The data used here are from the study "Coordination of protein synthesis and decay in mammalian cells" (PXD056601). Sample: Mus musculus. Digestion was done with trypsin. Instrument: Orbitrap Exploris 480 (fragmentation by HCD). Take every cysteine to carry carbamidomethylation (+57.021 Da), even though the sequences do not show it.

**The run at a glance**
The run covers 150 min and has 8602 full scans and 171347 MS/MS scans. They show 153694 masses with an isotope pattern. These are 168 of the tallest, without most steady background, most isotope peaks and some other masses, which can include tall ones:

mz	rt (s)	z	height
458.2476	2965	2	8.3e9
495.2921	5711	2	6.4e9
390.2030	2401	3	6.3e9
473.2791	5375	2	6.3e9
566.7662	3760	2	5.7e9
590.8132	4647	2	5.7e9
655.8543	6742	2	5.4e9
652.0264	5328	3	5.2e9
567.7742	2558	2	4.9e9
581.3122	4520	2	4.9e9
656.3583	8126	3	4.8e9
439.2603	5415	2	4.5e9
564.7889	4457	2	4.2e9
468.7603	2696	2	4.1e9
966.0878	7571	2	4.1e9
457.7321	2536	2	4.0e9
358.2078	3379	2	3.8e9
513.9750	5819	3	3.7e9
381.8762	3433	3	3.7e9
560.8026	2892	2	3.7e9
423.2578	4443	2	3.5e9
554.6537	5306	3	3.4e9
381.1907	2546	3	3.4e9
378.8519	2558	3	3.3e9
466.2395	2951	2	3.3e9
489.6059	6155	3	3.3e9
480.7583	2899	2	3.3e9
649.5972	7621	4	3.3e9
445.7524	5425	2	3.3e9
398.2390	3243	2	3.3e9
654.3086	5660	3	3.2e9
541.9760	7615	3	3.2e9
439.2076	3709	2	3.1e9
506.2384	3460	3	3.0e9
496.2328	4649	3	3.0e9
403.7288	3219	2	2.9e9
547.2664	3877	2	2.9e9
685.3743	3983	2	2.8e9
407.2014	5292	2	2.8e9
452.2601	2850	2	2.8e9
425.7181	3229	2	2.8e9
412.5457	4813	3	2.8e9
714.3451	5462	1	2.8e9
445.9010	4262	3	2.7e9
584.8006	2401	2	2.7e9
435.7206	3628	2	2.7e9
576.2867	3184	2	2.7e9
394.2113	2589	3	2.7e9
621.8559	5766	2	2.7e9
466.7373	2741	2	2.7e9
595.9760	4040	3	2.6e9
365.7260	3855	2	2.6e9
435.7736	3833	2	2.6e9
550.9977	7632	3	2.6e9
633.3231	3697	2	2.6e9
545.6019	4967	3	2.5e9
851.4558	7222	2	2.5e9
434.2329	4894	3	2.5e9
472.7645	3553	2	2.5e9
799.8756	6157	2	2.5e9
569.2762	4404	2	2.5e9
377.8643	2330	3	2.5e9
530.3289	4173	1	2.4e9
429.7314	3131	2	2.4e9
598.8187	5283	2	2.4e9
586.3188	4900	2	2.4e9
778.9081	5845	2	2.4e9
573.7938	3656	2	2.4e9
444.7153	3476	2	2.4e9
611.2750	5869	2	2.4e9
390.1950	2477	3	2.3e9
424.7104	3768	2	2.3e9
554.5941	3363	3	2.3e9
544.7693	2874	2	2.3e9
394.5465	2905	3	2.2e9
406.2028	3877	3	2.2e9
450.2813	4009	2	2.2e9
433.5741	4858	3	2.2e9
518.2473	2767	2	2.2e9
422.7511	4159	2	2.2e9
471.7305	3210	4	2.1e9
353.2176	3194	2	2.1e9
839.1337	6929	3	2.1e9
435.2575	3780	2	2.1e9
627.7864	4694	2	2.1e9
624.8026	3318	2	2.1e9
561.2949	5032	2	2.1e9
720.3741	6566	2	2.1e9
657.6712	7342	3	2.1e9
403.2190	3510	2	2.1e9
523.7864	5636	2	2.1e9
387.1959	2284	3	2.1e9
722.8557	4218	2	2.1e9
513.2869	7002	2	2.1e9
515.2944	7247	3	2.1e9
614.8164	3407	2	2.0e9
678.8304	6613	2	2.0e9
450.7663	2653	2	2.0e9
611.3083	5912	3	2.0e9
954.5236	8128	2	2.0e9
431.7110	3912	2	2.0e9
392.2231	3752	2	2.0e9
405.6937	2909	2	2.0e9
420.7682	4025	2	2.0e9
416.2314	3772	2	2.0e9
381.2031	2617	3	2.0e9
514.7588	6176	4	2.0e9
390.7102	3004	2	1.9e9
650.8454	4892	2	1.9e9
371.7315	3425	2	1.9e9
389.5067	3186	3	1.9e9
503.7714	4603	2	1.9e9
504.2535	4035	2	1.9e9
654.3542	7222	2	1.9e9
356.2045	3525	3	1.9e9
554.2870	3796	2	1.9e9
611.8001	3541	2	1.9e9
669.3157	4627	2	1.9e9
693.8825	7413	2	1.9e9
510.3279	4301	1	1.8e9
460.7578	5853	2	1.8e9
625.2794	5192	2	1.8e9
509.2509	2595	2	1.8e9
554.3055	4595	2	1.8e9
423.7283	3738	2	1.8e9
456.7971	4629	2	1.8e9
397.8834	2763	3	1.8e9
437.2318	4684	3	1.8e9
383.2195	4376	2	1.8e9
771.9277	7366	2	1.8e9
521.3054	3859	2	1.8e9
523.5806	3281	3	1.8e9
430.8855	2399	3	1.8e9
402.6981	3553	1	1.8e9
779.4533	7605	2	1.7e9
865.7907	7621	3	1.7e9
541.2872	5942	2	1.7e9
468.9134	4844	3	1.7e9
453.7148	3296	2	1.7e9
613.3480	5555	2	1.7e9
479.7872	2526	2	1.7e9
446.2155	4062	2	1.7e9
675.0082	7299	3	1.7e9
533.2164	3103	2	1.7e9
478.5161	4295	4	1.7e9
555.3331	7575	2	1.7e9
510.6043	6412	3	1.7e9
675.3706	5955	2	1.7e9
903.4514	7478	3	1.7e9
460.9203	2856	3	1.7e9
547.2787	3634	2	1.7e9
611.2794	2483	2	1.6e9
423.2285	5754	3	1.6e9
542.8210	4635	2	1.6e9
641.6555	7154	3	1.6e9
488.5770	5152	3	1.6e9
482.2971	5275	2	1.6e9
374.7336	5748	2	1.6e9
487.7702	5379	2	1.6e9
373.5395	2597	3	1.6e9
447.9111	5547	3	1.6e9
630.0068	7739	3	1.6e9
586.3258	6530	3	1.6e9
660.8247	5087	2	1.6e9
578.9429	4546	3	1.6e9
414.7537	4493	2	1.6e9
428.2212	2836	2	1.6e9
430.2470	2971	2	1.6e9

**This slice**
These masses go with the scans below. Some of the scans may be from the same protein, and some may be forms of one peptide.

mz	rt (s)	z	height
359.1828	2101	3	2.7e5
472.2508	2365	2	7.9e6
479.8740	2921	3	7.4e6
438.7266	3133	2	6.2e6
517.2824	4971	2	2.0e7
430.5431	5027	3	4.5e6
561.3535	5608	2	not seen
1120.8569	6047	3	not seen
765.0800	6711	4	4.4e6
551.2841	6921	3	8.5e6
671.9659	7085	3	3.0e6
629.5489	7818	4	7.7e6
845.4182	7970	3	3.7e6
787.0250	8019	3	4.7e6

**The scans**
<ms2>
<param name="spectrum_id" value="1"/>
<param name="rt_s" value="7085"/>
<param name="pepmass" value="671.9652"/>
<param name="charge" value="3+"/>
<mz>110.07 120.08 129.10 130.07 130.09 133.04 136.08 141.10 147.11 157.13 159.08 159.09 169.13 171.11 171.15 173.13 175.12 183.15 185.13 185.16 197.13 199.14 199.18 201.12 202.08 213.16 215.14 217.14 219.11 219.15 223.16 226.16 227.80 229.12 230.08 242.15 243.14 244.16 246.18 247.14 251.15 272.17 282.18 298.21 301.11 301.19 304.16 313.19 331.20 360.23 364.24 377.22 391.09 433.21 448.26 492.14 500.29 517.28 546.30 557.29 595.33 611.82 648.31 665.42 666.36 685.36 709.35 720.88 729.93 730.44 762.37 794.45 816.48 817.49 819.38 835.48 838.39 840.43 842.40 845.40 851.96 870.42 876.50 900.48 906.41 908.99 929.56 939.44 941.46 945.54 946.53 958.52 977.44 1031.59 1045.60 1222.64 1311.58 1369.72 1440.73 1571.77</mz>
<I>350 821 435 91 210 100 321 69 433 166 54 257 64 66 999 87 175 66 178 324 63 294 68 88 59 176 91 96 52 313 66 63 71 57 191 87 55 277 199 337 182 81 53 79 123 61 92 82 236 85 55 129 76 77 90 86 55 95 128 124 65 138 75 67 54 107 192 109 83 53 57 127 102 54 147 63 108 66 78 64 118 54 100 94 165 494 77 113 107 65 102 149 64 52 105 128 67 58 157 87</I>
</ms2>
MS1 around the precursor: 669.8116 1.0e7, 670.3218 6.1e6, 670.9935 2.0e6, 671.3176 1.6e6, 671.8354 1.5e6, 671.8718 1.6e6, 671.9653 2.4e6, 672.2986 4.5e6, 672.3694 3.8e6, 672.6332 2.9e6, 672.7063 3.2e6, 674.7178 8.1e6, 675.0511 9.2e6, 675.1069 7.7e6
Labelled peaks: y_1 (147.11) | y_2 (244.16) | y_3 (331.20) | y_4 (517.28) | y_5 (648.31) | y_7 (819.38) | y_8 (906.41) | y_9 (977.44) | b_2 (247.14) | b_3 (360.23) | y_1-H2O (129.10) | y_1-NH3 (130.09) | y_2-H2O (226.16) | y_3-H2O (313.19) | a_2 (219.15) | internal CDD (391.09) | internal TCDD (492.14) | Imm-F (120.08) | Imm-C(cam) (133.04) | Imm-W (159.09)
Call: VFIWTCDDASGNMWSPK
ID confidence: very strong, 99%
Likely co-fragmented peptide: VVNDEEVVRVPLAFAMVK [z=3] - b_2 (199.14) | y_2 (246.18) | y_3 (377.22) | y_4 (448.26) | y_5 (595.33) | y_6 (666.36) | y_8 (876.50)

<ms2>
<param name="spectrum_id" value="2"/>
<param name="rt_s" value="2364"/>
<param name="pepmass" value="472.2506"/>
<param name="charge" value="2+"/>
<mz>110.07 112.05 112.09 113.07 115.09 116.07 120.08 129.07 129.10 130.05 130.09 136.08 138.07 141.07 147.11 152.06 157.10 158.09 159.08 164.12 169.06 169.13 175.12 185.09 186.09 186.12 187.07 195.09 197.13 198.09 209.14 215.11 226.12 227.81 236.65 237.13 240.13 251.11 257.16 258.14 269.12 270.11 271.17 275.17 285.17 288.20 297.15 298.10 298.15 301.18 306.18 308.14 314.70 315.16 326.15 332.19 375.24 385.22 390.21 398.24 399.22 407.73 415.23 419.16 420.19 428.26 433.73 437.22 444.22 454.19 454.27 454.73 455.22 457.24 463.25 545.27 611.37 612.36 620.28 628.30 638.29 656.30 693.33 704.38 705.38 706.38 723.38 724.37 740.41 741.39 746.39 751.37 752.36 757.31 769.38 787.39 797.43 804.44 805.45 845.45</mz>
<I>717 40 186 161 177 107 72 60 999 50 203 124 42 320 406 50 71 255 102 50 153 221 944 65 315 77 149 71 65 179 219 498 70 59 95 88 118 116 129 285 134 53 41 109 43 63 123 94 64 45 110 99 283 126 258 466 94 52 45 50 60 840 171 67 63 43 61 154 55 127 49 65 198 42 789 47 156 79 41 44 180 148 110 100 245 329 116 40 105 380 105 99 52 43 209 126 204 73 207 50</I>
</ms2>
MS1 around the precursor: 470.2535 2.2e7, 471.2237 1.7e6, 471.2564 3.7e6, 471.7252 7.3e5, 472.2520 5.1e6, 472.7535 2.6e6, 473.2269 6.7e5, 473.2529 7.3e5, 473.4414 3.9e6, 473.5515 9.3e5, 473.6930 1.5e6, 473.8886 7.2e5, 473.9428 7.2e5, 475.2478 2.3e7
Labelled peaks: no assignments
Call: not identified

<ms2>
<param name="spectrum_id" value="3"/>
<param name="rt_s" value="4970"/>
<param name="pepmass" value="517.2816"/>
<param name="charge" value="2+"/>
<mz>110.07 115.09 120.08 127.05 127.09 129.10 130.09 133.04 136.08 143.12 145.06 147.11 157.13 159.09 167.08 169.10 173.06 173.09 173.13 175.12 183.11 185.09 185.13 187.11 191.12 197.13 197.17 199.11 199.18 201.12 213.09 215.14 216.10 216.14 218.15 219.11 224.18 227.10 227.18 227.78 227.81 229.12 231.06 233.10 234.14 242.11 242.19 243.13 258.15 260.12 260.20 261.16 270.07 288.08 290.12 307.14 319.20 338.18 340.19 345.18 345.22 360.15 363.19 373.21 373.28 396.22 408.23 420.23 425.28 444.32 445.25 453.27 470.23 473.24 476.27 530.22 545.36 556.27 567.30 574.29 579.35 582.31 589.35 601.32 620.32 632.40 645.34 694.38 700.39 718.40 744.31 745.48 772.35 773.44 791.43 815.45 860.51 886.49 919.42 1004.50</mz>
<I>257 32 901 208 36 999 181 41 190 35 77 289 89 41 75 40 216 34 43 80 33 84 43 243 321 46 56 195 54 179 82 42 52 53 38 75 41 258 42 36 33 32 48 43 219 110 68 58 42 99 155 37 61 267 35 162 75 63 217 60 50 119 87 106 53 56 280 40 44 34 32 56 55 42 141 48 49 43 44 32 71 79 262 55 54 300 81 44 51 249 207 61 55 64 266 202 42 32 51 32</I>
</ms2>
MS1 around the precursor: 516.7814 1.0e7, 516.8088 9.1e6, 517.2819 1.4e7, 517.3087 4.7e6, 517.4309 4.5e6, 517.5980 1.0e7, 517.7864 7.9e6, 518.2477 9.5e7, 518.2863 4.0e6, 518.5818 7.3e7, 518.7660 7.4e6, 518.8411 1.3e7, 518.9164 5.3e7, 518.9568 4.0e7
Labelled peaks: y_1 (147.11) | y_2 (234.14) | y_3 (363.19) | y_4 (476.27) | y_5 (589.35) | y_6 (718.40) | y_7 (815.45) | y_7^2 (408.23) | y_8 (886.49) | b_2 (219.11) | y_1-H2O (129.10) | y_1-NH3 (130.09) | y_2-H2O (216.14) | y_3-H2O (345.18) | y_6-H2O (700.39) | a_2 (191.12) | internal PEL (340.19) | internal PELL (453.27) | internal PELLE (582.31) | Imm-F (120.08)
Call: FAPELLESK
ID confidence: very strong, 99%

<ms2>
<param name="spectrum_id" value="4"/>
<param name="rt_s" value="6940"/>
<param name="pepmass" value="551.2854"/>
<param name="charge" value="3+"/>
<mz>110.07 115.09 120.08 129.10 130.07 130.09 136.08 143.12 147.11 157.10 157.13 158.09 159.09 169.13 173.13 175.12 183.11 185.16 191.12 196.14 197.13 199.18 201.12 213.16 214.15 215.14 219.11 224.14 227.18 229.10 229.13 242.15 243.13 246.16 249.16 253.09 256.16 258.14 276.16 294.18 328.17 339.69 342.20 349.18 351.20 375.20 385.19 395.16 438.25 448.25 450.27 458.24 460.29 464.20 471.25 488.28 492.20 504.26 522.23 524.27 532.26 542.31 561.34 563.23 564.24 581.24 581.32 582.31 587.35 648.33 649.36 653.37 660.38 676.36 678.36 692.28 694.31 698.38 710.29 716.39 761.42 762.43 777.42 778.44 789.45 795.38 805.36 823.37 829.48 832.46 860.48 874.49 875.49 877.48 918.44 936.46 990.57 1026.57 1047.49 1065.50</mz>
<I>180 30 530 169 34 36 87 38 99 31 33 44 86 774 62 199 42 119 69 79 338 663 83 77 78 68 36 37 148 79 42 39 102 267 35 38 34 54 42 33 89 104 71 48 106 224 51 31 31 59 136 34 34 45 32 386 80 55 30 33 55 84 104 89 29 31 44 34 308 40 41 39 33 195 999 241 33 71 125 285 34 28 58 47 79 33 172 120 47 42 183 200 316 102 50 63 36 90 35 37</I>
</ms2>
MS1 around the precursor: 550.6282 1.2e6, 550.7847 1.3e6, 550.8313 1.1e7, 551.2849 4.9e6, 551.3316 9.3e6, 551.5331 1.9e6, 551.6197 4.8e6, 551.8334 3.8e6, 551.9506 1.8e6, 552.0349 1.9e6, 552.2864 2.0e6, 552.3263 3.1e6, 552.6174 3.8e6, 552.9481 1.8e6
Labelled peaks: y_1 (175.12) | y_2 (246.16) | y_3 (375.20) | y_4 (488.28) | y_5 (587.35) | y_5^2 (294.18) | y_6 (716.39) | y_7 (829.48) | b_6 (710.29) | b_7 (823.37) | b_8 (936.46) | b_9 (1065.50) | y_1-NH3 (158.09) | y_2-NH3 (229.13) | y_4-NH3 (471.25) | y_6-H2O (698.38) | b_4-H2O (492.20) | b_5-H2O (563.23) | b_6-H2O (692.28) | b_7-H2O (805.36) | b_9-H2O (1047.49) | a_7 (795.38) | internal LEV (342.20) | internal GHAE (395.16) | Imm-H (110.07) | Imm-W (159.09)
Call: EWGHAELLEVLEAR
ID confidence: very strong, 99%

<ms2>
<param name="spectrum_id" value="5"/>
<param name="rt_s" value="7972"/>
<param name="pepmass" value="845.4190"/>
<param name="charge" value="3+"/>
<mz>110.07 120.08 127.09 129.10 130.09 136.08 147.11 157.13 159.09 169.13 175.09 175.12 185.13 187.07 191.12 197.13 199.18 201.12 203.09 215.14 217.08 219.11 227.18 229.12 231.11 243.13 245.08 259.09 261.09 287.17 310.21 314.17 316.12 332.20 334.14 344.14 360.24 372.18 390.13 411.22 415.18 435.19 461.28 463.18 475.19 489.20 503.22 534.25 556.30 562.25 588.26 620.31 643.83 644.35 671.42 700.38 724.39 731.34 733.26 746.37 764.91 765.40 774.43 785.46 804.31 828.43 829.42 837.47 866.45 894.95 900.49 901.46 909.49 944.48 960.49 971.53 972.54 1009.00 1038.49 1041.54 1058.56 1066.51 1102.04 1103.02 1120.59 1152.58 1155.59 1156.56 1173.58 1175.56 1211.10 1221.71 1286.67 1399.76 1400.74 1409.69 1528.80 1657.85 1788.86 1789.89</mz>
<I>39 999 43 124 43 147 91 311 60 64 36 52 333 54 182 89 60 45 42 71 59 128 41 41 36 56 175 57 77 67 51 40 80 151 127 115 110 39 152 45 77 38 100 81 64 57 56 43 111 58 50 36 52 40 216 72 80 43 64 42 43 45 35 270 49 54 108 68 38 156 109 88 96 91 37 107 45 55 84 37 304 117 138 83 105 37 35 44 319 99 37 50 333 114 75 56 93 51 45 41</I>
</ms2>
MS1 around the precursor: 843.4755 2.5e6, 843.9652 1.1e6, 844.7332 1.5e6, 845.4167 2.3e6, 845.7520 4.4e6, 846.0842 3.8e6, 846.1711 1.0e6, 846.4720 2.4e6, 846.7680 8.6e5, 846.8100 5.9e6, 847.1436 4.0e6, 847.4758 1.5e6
Labelled peaks: y_1 (147.11) | y_3 (360.24) | y_4 (461.28) | y_6 (671.42) | y_7 (785.46) | y_8 (900.49) | y_9 (971.53) | y_10 (1058.56) | y_11 (1173.58) | y_12 (1286.67) | y_12^2 (643.83) | y_13 (1399.76) | y_13^2 (700.38) | y_14 (1528.80) | y_14^2 (764.91) | y_15 (1657.85) | y_15^2 (829.42) | y_16 (1788.86) | y_16^2 (894.95) | y_17^2 (944.48) | y_18^2 (1009.00) | y_19^2 (1066.51) | y_20^2 (1102.04) | y_21^2 (1175.56) | y_22^2 (1211.10) | b_2 (185.13) | b_3 (332.20) | b_7 (746.37) | y_1-H2O (129.10) | y_1-NH3 (130.09) | y_10-NH3 (1041.54) | y_11-H2O (1155.59) | y_11-NH3 (1156.56) | a_2 (157.13) | internal AD (187.07) | internal AF-CO (191.12) | internal LT-H2O (197.13) | internal IL-CO (199.18) | internal EV-CO (201.12) | internal LT (215.14) | internal DE-CO (217.08) | internal AF (219.11) | internal IL (227.18) | internal EV (229.12) | internal VM (231.11) | internal EI (243.13) | internal DE (245.08) | internal EE (259.09) | internal ME (261.09) | internal ADE (316.12) | internal FAD (334.14) | internal DEV (344.14) | internal MEE (390.13) | internal ADEV (415.18) | internal EVME (489.20) | internal MEEI (503.22) | Imm-F (120.08)
Call: LAFADEVMEEILDSADNPLTGRK
ID confidence: very strong, 99%

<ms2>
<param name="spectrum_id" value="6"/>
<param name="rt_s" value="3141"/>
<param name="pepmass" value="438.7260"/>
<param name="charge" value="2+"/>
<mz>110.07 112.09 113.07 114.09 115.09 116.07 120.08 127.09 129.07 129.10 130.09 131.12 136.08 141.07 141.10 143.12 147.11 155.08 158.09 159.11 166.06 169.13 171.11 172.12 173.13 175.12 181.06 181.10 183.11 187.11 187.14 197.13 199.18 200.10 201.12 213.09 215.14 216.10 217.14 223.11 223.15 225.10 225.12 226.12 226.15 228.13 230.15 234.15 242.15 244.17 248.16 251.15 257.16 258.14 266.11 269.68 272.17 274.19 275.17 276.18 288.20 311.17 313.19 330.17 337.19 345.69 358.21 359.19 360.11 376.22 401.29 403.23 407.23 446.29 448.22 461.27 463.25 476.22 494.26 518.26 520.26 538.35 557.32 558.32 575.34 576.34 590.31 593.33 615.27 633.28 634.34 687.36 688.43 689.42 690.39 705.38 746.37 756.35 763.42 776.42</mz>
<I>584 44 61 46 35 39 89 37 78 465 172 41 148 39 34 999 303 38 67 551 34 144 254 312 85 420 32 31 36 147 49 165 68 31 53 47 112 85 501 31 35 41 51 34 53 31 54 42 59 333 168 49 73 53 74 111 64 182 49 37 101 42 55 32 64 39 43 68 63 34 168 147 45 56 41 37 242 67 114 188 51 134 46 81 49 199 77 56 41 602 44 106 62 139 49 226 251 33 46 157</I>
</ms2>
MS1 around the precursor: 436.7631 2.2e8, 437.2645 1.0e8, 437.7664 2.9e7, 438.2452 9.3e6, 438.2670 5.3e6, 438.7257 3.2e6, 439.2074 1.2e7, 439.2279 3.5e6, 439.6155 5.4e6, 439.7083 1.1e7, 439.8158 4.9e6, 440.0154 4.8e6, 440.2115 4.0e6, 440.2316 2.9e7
Labelled peaks: y_1 (147.11) | y_2 (244.17) | y_3 (407.23) | y_4 (494.26) | y_5 (593.33) | y_6 (690.39) | y_6^2 (345.69) | y_1-H2O (129.10) | y_1-NH3 (130.09) | y_2-H2O (226.15) | b_3-H2O (266.11) | b_6-H2O (615.27) | Imm-Y (136.08)
Call: EGPVSYPK
ID confidence: very strong, 99%
Likely co-fragmented peptide: MIDDEVR [z=2] - y_1 (175.12) | y_2 (274.19) | y_3 (403.23) | y_4 (518.26) | y_5 (633.28) | y_6 (746.37)

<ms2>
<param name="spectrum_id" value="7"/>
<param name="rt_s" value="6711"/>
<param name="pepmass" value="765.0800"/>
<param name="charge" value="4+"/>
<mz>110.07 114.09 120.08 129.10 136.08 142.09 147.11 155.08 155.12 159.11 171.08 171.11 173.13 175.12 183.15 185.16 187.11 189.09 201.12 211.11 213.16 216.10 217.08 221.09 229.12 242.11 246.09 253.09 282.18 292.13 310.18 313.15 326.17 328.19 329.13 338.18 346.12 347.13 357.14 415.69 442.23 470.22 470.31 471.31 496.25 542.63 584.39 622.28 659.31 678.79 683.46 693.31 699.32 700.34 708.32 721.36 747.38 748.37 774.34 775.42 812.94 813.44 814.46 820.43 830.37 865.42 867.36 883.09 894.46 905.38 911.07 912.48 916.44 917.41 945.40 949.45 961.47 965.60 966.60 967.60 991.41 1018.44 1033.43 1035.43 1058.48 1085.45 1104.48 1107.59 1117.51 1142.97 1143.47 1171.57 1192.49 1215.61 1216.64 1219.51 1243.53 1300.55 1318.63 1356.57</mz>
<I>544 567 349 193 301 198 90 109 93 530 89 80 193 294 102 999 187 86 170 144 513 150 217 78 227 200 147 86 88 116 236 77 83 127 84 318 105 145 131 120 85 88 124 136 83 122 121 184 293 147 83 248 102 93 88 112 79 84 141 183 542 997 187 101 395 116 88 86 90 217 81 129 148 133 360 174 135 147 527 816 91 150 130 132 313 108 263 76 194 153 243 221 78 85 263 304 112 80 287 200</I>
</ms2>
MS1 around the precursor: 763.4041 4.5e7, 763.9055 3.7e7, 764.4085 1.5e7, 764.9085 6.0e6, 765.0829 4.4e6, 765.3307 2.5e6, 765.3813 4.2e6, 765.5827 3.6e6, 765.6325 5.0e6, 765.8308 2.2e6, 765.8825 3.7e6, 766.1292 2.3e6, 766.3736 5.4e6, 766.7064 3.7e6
Labelled peaks: y_1 (175.12) | y_4 (496.25) | y_5 (659.31) | y_6 (774.34) | y_7 (905.38) | y_8 (1033.43) | y_9 (1104.48) | y_10 (1219.51) | y_11 (1356.57) | y_11^2 (678.79) | y_16^2 (991.41) | y_18^2 (1085.45) | y_19^2 (1142.97) | y_20^2 (1192.49) | b_1 (142.09) | b_2 (229.12) | b_3 (328.19) | b_2-H2O (211.11) | b_3-H2O (310.18) | b_10-H2O (1058.48) | a_1 (114.09) | a_2 (201.12) | Imm-H (110.07) | Imm-Y (136.08) | y_19^2 M+1 (1143.47)
Call: [Acetyl]-VSVMNTVDTSHEDMIHDAQMDYYGTR
ID confidence: very strong, 99%
Likely co-fragmented peptide: VIVTSESGVRADDPNSIFLIDHAWTCR [z=4] - b_2 (213.16) | y_4 (622.28) | y_5 (693.31) | y_6 (830.37) | y_7 (945.40) | y_9 (1171.57) | y_10 (1318.63)

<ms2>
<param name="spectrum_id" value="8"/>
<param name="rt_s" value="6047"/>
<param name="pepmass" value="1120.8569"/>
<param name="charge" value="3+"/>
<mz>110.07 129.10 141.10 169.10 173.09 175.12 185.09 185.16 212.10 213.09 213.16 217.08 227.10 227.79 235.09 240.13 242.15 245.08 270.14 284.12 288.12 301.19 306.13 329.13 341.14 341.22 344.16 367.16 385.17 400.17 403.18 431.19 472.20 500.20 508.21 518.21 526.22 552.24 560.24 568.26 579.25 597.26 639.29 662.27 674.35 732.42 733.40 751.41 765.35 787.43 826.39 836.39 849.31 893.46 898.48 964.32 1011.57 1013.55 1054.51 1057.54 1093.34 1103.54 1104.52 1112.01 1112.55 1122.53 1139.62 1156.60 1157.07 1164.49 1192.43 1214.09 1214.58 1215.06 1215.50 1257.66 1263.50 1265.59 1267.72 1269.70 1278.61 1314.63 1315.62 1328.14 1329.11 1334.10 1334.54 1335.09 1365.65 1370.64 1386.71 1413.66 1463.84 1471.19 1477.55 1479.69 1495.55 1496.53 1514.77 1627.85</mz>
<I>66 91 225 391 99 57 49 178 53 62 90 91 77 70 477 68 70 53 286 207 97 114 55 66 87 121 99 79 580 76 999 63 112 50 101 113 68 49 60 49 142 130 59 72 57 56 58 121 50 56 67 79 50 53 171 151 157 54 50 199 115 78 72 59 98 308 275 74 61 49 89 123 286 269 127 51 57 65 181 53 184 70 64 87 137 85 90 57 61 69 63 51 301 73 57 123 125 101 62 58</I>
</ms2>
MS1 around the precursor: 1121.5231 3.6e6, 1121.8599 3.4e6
Labelled peaks: y_2 (235.09) | y_3 (306.13) | y_4 (403.18) | y_5 (518.21) | b_2 (213.16) | b_3 (341.22) | b_7 (751.41) | b_8 (898.48) | b_9 (1011.57) | b_10 (1139.62) | b_11 (1267.72) | b_13 (1463.84) | b_13^2 (732.42) | b_21^2 (1214.09) | b_22^2 (1278.61) | b_23^2 (1328.14) | b_26^2 (1479.69) | y_2-H2O (217.08) | y_3-H2O (288.12) | y_4-H2O (385.17) | y_5-H2O (500.20) | b_7-H2O (733.40) | b_25-NH3^2 (1413.66) | b_26-NH3^2 (1471.19) | a_2 (185.16) | internal PA-CO (141.10) | internal PA (169.10) | internal AT (173.09) | internal DP-CO (185.09) | internal DP (213.09) | internal IQ (242.15) | internal ED (245.08) | internal PAT (270.14) | internal DPA (284.12) | internal PGFE (431.19) | internal PGFEE (560.24) | Imm-H (110.07)
Call: VIQATTHFLQKPVPGFEECEDEVTSDPATD
ID confidence: very strong, 99%

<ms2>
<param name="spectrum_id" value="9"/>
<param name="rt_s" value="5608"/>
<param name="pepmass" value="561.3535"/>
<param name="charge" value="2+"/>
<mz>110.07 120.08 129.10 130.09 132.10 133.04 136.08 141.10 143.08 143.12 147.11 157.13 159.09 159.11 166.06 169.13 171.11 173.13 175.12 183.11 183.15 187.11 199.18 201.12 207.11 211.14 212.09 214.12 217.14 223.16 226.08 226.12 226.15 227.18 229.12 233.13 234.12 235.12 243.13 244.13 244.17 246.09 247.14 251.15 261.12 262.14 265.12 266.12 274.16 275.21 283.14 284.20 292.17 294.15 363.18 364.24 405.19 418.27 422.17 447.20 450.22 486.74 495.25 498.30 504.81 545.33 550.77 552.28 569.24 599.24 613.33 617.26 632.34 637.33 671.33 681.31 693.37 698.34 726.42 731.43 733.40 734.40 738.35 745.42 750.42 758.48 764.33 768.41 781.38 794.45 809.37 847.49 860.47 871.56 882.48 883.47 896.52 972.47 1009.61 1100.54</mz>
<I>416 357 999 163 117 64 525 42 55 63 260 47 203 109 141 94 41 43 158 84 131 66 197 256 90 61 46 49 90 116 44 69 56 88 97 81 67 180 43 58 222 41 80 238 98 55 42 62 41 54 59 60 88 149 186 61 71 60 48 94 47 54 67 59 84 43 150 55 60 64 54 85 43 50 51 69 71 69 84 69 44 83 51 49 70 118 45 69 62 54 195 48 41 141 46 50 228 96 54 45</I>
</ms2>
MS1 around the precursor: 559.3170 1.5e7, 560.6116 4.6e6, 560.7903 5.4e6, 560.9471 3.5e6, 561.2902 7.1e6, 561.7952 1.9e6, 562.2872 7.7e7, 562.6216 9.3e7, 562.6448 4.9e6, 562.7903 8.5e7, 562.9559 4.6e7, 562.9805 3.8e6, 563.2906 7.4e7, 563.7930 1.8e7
Labelled peaks: y_1 (147.11) | y_4 (418.27) | y_7 (758.48) | y_8 (871.56) | y_9^2 (504.81) | b_2 (251.15) | b_3 (364.24) | y_1-H2O (129.10) | y_1-NH3 (130.09) | a_2 (223.16) | Imm-H (110.07)
Call: IHLINLTGLK
ID confidence: very strong, 99%
Likely co-fragmented peptide: ILGLLDTHLK [z=2] - b_2 (227.18) | b_3 (284.20) | y_4 (498.30) | y_5 (613.33) | y_6 (726.42) | y_8 (896.52) | y_9 (1009.61)

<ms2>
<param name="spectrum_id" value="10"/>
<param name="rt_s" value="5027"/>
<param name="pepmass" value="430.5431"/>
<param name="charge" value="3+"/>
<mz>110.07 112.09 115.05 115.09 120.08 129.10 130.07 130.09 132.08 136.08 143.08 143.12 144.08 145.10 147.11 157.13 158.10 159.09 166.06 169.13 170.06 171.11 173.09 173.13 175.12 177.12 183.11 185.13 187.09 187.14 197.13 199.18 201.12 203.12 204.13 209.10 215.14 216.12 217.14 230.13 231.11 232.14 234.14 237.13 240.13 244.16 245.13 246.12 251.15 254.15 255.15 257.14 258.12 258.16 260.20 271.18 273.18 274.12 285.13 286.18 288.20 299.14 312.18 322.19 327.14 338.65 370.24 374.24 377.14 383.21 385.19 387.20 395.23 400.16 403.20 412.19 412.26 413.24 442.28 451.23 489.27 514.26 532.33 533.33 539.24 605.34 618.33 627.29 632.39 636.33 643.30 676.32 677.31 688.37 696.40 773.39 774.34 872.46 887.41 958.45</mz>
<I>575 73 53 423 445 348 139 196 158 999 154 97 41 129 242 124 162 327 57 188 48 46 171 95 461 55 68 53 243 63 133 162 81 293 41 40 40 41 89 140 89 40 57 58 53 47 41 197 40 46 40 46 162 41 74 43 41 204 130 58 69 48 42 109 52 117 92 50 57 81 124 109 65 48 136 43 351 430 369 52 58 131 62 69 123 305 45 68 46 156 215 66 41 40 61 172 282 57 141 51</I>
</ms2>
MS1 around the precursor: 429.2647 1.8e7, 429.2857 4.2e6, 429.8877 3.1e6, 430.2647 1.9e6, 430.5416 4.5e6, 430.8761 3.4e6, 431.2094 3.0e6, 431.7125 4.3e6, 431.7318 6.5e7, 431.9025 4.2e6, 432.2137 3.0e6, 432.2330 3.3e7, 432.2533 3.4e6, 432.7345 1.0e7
Labelled peaks: y_1 (175.12) | y_2 (312.18) | y_3 (383.21) | y_4 (514.26) | y_5 (643.30) | y_6 (774.34) | y_7 (887.41) | y_8 (958.45) | b_2 (231.11) | b_4 (403.20) | b_4-H2O (385.19) | a_2 (203.12) | Imm-H (110.07) | Imm-R-NH3 (112.09)
Call: MVTALMEMAHR
ID confidence: very strong, 99%

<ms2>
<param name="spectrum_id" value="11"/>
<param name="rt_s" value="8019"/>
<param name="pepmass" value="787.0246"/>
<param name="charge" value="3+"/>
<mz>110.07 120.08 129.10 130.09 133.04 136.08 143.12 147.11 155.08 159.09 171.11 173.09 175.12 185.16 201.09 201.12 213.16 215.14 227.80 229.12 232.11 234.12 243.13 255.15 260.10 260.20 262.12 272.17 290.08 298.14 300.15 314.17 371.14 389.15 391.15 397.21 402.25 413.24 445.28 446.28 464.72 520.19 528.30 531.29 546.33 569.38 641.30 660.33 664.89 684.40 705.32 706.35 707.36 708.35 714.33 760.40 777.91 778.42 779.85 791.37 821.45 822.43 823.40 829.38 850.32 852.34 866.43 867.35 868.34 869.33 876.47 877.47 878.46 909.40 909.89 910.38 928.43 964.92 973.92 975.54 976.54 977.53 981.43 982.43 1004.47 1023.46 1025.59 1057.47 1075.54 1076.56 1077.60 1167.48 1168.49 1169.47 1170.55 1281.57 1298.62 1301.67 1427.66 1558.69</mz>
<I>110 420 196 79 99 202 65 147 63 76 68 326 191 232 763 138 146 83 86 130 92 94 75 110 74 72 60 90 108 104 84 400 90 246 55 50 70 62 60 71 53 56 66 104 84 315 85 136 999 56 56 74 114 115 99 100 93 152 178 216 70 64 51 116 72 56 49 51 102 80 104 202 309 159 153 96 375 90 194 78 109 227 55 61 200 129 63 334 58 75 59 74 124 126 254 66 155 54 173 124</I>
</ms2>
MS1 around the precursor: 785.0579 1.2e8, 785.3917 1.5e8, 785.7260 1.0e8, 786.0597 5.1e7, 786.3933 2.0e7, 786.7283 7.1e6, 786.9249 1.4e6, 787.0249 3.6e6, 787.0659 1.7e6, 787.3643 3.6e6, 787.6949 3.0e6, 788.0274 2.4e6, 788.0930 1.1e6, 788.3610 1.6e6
Labelled peaks: y_1 (175.12) | y_3 (402.25) | y_4 (531.29) | y_5 (660.33) | y_6 (791.37) | y_7 (928.43) | y_7^2 (464.72) | y_8 (1057.47) | y_9 (1170.55) | y_10 (1298.62) | y_11 (1427.66) | y_11^2 (714.33) | y_12 (1558.69) | y_12^2 (779.85) | y_13^2 (829.38) | y_14^2 (909.40) | y_15^2 (973.92) | y_16^2 (1023.46) | b_2 (201.09) | b_3 (314.17) | b_4 (413.24) | y_10-NH3^2 (641.30) | y_11-H2O^2 (705.32) | y_15-H2O^2 (964.92) | a_2 (173.09) | internal VEC-H2O (371.14) | internal VEC (389.15) | internal CVM (391.15) | internal ECVM (520.19) | Imm-H (110.07) | Imm-C(cam) (133.04)
Call: AEIVECVMEQLEHMEENLR
ID confidence: very strong, 99%

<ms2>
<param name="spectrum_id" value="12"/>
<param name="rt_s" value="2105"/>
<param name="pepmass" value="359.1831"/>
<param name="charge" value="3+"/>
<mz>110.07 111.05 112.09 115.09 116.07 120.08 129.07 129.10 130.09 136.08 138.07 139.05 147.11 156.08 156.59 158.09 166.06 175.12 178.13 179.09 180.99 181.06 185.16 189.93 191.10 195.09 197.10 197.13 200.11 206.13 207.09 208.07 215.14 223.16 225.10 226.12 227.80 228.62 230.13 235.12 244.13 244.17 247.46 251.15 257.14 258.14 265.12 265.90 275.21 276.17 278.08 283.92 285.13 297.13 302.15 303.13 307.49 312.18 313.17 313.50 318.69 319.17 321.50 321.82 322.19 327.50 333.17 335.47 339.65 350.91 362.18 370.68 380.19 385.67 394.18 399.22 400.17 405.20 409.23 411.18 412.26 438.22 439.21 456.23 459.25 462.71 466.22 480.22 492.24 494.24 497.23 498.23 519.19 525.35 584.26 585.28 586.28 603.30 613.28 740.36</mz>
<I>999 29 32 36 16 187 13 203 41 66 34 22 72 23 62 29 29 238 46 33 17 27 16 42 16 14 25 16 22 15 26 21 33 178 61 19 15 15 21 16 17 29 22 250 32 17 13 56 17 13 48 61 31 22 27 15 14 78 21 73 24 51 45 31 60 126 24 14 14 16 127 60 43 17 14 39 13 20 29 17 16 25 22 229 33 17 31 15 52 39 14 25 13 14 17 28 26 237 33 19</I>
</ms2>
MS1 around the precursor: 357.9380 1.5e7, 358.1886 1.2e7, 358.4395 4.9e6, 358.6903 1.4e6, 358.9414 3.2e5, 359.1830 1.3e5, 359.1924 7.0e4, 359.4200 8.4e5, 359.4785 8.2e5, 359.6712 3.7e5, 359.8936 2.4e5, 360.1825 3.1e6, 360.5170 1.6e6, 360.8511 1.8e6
Labelled peaks: y_1 (175.12) | y_2 (312.18) | y_2^2 (156.59) | y_3^2 (200.11) | y_4 (456.23) | y_4^2 (228.62) | b_2 (258.14) | b_4 (492.24) | y_1-NH3 (158.09) | y_3-H2O^2 (191.10) | y_4-H2O (438.22) | Imm-H (110.07) | Imm-R-NH3 (112.09) | Imm-F (120.08)
Call: EKFSQGSHR
ID confidence: strong, 90%

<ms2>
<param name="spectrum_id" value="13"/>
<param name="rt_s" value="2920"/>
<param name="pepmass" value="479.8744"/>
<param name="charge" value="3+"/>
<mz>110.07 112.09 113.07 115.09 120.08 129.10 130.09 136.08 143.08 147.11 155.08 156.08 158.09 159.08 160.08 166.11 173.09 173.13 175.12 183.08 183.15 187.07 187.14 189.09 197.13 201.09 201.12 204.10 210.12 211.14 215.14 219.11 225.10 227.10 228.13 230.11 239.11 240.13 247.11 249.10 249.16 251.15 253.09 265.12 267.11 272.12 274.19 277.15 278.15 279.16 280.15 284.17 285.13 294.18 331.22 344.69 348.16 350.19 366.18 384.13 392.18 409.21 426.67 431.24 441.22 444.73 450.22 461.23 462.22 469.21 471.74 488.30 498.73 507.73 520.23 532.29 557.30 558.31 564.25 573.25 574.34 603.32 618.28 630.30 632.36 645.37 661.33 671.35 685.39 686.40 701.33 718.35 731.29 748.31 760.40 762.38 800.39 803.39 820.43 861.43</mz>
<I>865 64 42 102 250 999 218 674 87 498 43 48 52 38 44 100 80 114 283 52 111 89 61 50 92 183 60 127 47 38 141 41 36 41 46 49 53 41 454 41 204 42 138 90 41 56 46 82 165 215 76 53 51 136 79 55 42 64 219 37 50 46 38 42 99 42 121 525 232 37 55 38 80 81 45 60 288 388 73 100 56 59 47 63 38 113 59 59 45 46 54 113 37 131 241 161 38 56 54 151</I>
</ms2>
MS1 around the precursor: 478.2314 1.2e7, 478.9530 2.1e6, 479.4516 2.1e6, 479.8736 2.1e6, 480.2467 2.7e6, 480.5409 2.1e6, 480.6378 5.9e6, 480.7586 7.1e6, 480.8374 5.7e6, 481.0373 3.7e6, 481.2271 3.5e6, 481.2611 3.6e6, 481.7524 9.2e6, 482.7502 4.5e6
Labelled peaks: y_1 (147.11) | y_2 (294.18) | y_3 (431.24) | y_4 (532.29) | y_5 (661.33) | y_6 (762.38) | y_7^2 (450.22) | y_8^2 (507.73) | y_9^2 (573.25) | y_1-H2O (129.10) | y_1-NH3 (130.09) | y_2-NH3 (277.15) | y_7-H2O^2 (441.22) | y_8-H2O^2 (498.73) | y_9-H2O^2 (564.25) | a_2 (265.12) | internal MDH (384.13) | internal HTET (469.21) | Imm-H (110.07) | Imm-F (120.08) | Imm-Y (136.08)
Call: EYMDHTETHFK
ID confidence: very strong, 99%

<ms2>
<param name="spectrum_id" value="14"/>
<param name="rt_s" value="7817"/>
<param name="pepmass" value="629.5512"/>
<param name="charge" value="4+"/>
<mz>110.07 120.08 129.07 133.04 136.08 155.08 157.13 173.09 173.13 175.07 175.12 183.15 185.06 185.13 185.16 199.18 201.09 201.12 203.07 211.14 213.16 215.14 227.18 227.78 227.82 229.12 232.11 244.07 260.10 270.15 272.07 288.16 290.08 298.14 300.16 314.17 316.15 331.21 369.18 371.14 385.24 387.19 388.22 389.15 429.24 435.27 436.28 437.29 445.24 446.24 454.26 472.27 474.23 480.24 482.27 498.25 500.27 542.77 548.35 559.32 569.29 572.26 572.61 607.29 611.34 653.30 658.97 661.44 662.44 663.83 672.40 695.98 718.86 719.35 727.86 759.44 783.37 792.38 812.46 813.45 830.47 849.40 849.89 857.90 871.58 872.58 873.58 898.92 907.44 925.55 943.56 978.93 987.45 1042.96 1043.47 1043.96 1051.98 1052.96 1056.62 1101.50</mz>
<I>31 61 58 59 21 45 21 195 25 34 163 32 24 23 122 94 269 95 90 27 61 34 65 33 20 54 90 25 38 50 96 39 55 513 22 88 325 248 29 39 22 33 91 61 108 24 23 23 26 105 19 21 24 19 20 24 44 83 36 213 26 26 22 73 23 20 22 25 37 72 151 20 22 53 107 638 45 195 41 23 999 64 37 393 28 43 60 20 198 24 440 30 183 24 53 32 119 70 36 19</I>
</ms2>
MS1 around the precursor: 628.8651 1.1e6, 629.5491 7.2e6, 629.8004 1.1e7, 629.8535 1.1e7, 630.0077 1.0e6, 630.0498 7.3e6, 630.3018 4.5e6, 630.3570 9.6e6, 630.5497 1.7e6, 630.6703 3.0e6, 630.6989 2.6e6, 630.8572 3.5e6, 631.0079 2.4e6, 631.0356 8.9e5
Against scan 11, this peptide measures about 156.12 Da heavier. Shared peaks include that scan's b_2, b_3 and y_1. Shifted by that mass, divided by the ion's charge: scan 11's y_7^2 to 542.77 (y_8^2 here), y_11^2 to 792.38 (y_12^2 here), y_12^2 to 857.90 (y_13^2 here), y_13^2 to 907.44 (y_14^2 here), y_14^2 to 987.45 (y_15^2 here).
Labelled peaks: y_1 (175.12) | y_8^2 (542.77) | y_9^2 (607.29) | y_10^2 (663.83) | y_11^2 (727.86) | y_12^2 (792.38) | y_13^2 (857.90) | y_14^2 (907.44) | y_15^2 (987.45) | y_16^2 (1051.98) | y_17^2 (1101.50) | b_2 (201.09) | b_3 (314.17) | y_11-H2O^2 (718.86) | y_11-NH3^2 (719.35) | y_14-NH3^2 (898.92) | y_15-NH3^2 (978.93) | y_16-H2O^2 (1042.96) | b_7-H2O (783.37) | a_2 (173.09) | internal VEC-H2O (371.14) | internal VEC (389.15) | Imm-H (110.07) | Imm-C(cam) (133.04)
Call: AEIVECVMEQLEHMEENLRR
ID confidence: very strong, 99%
Likely co-fragmented peptide: DSLLASLLDGVR [z=2] - b_2 (203.07) | b_3 (316.15) | y_3 (331.21) | b_4 (429.24) | y_4 (446.24) | b_5 (500.27) | y_5 (559.32) | y_6 (672.40) | y_7 (759.44) | y_8 (830.47) | y_9 (943.56)

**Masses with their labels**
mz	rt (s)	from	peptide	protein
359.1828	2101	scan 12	EKFSQGSHR	Dnah11
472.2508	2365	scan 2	no label	-
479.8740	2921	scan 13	EYMDHTETHFK	Gins4
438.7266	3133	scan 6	EGPVSYPK	Polrmt
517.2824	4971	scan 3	FAPELLESK	Gins4
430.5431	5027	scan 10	MVTALMEMAHR	Casp9
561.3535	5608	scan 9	IHLINLTGLK	Polrmt
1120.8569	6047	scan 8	VIQATTHFLQKPVPGFEECEDEVTSDPATD	Fntb
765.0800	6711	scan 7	[Acetyl]-VSVMNTVDTSHEDMIHDAQMDYYGTR	Sec13
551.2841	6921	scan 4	EWGHAELLEVLEAR	Polrmt
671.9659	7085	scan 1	VFIWTCDDASGNMWSPK	Sec13
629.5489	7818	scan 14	AEIVECVMEQLEHMEENLRR	Gins4
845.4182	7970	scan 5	LAFADEVMEEILDSADNPLTGRK	Polrmt
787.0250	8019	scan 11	AEIVECVMEQLEHMEENLR	Gins4

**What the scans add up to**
- Scans 1 and 7: 2 peptides of Protein SEC13 homolog (Sec13, Q9D1M0). These scans cover residues 2-27 and 240-256 of its 322 residues.
- Scans 3, 11, 13 and 14: 4 peptides of DNA replication complex GINS protein SLD5 (Gins4, Q99LZ3). These scans cover residues 39-67 and 132-142 of its 223 residues.
- Scans 4, 5, 6 and 9: 4 peptides of DNA-directed RNA polymerase, mitochondrial (Polrmt, Q8BKF1). These scans cover residues 54-67, 353-360, 814-823 and 832-854 of its 1207 residues.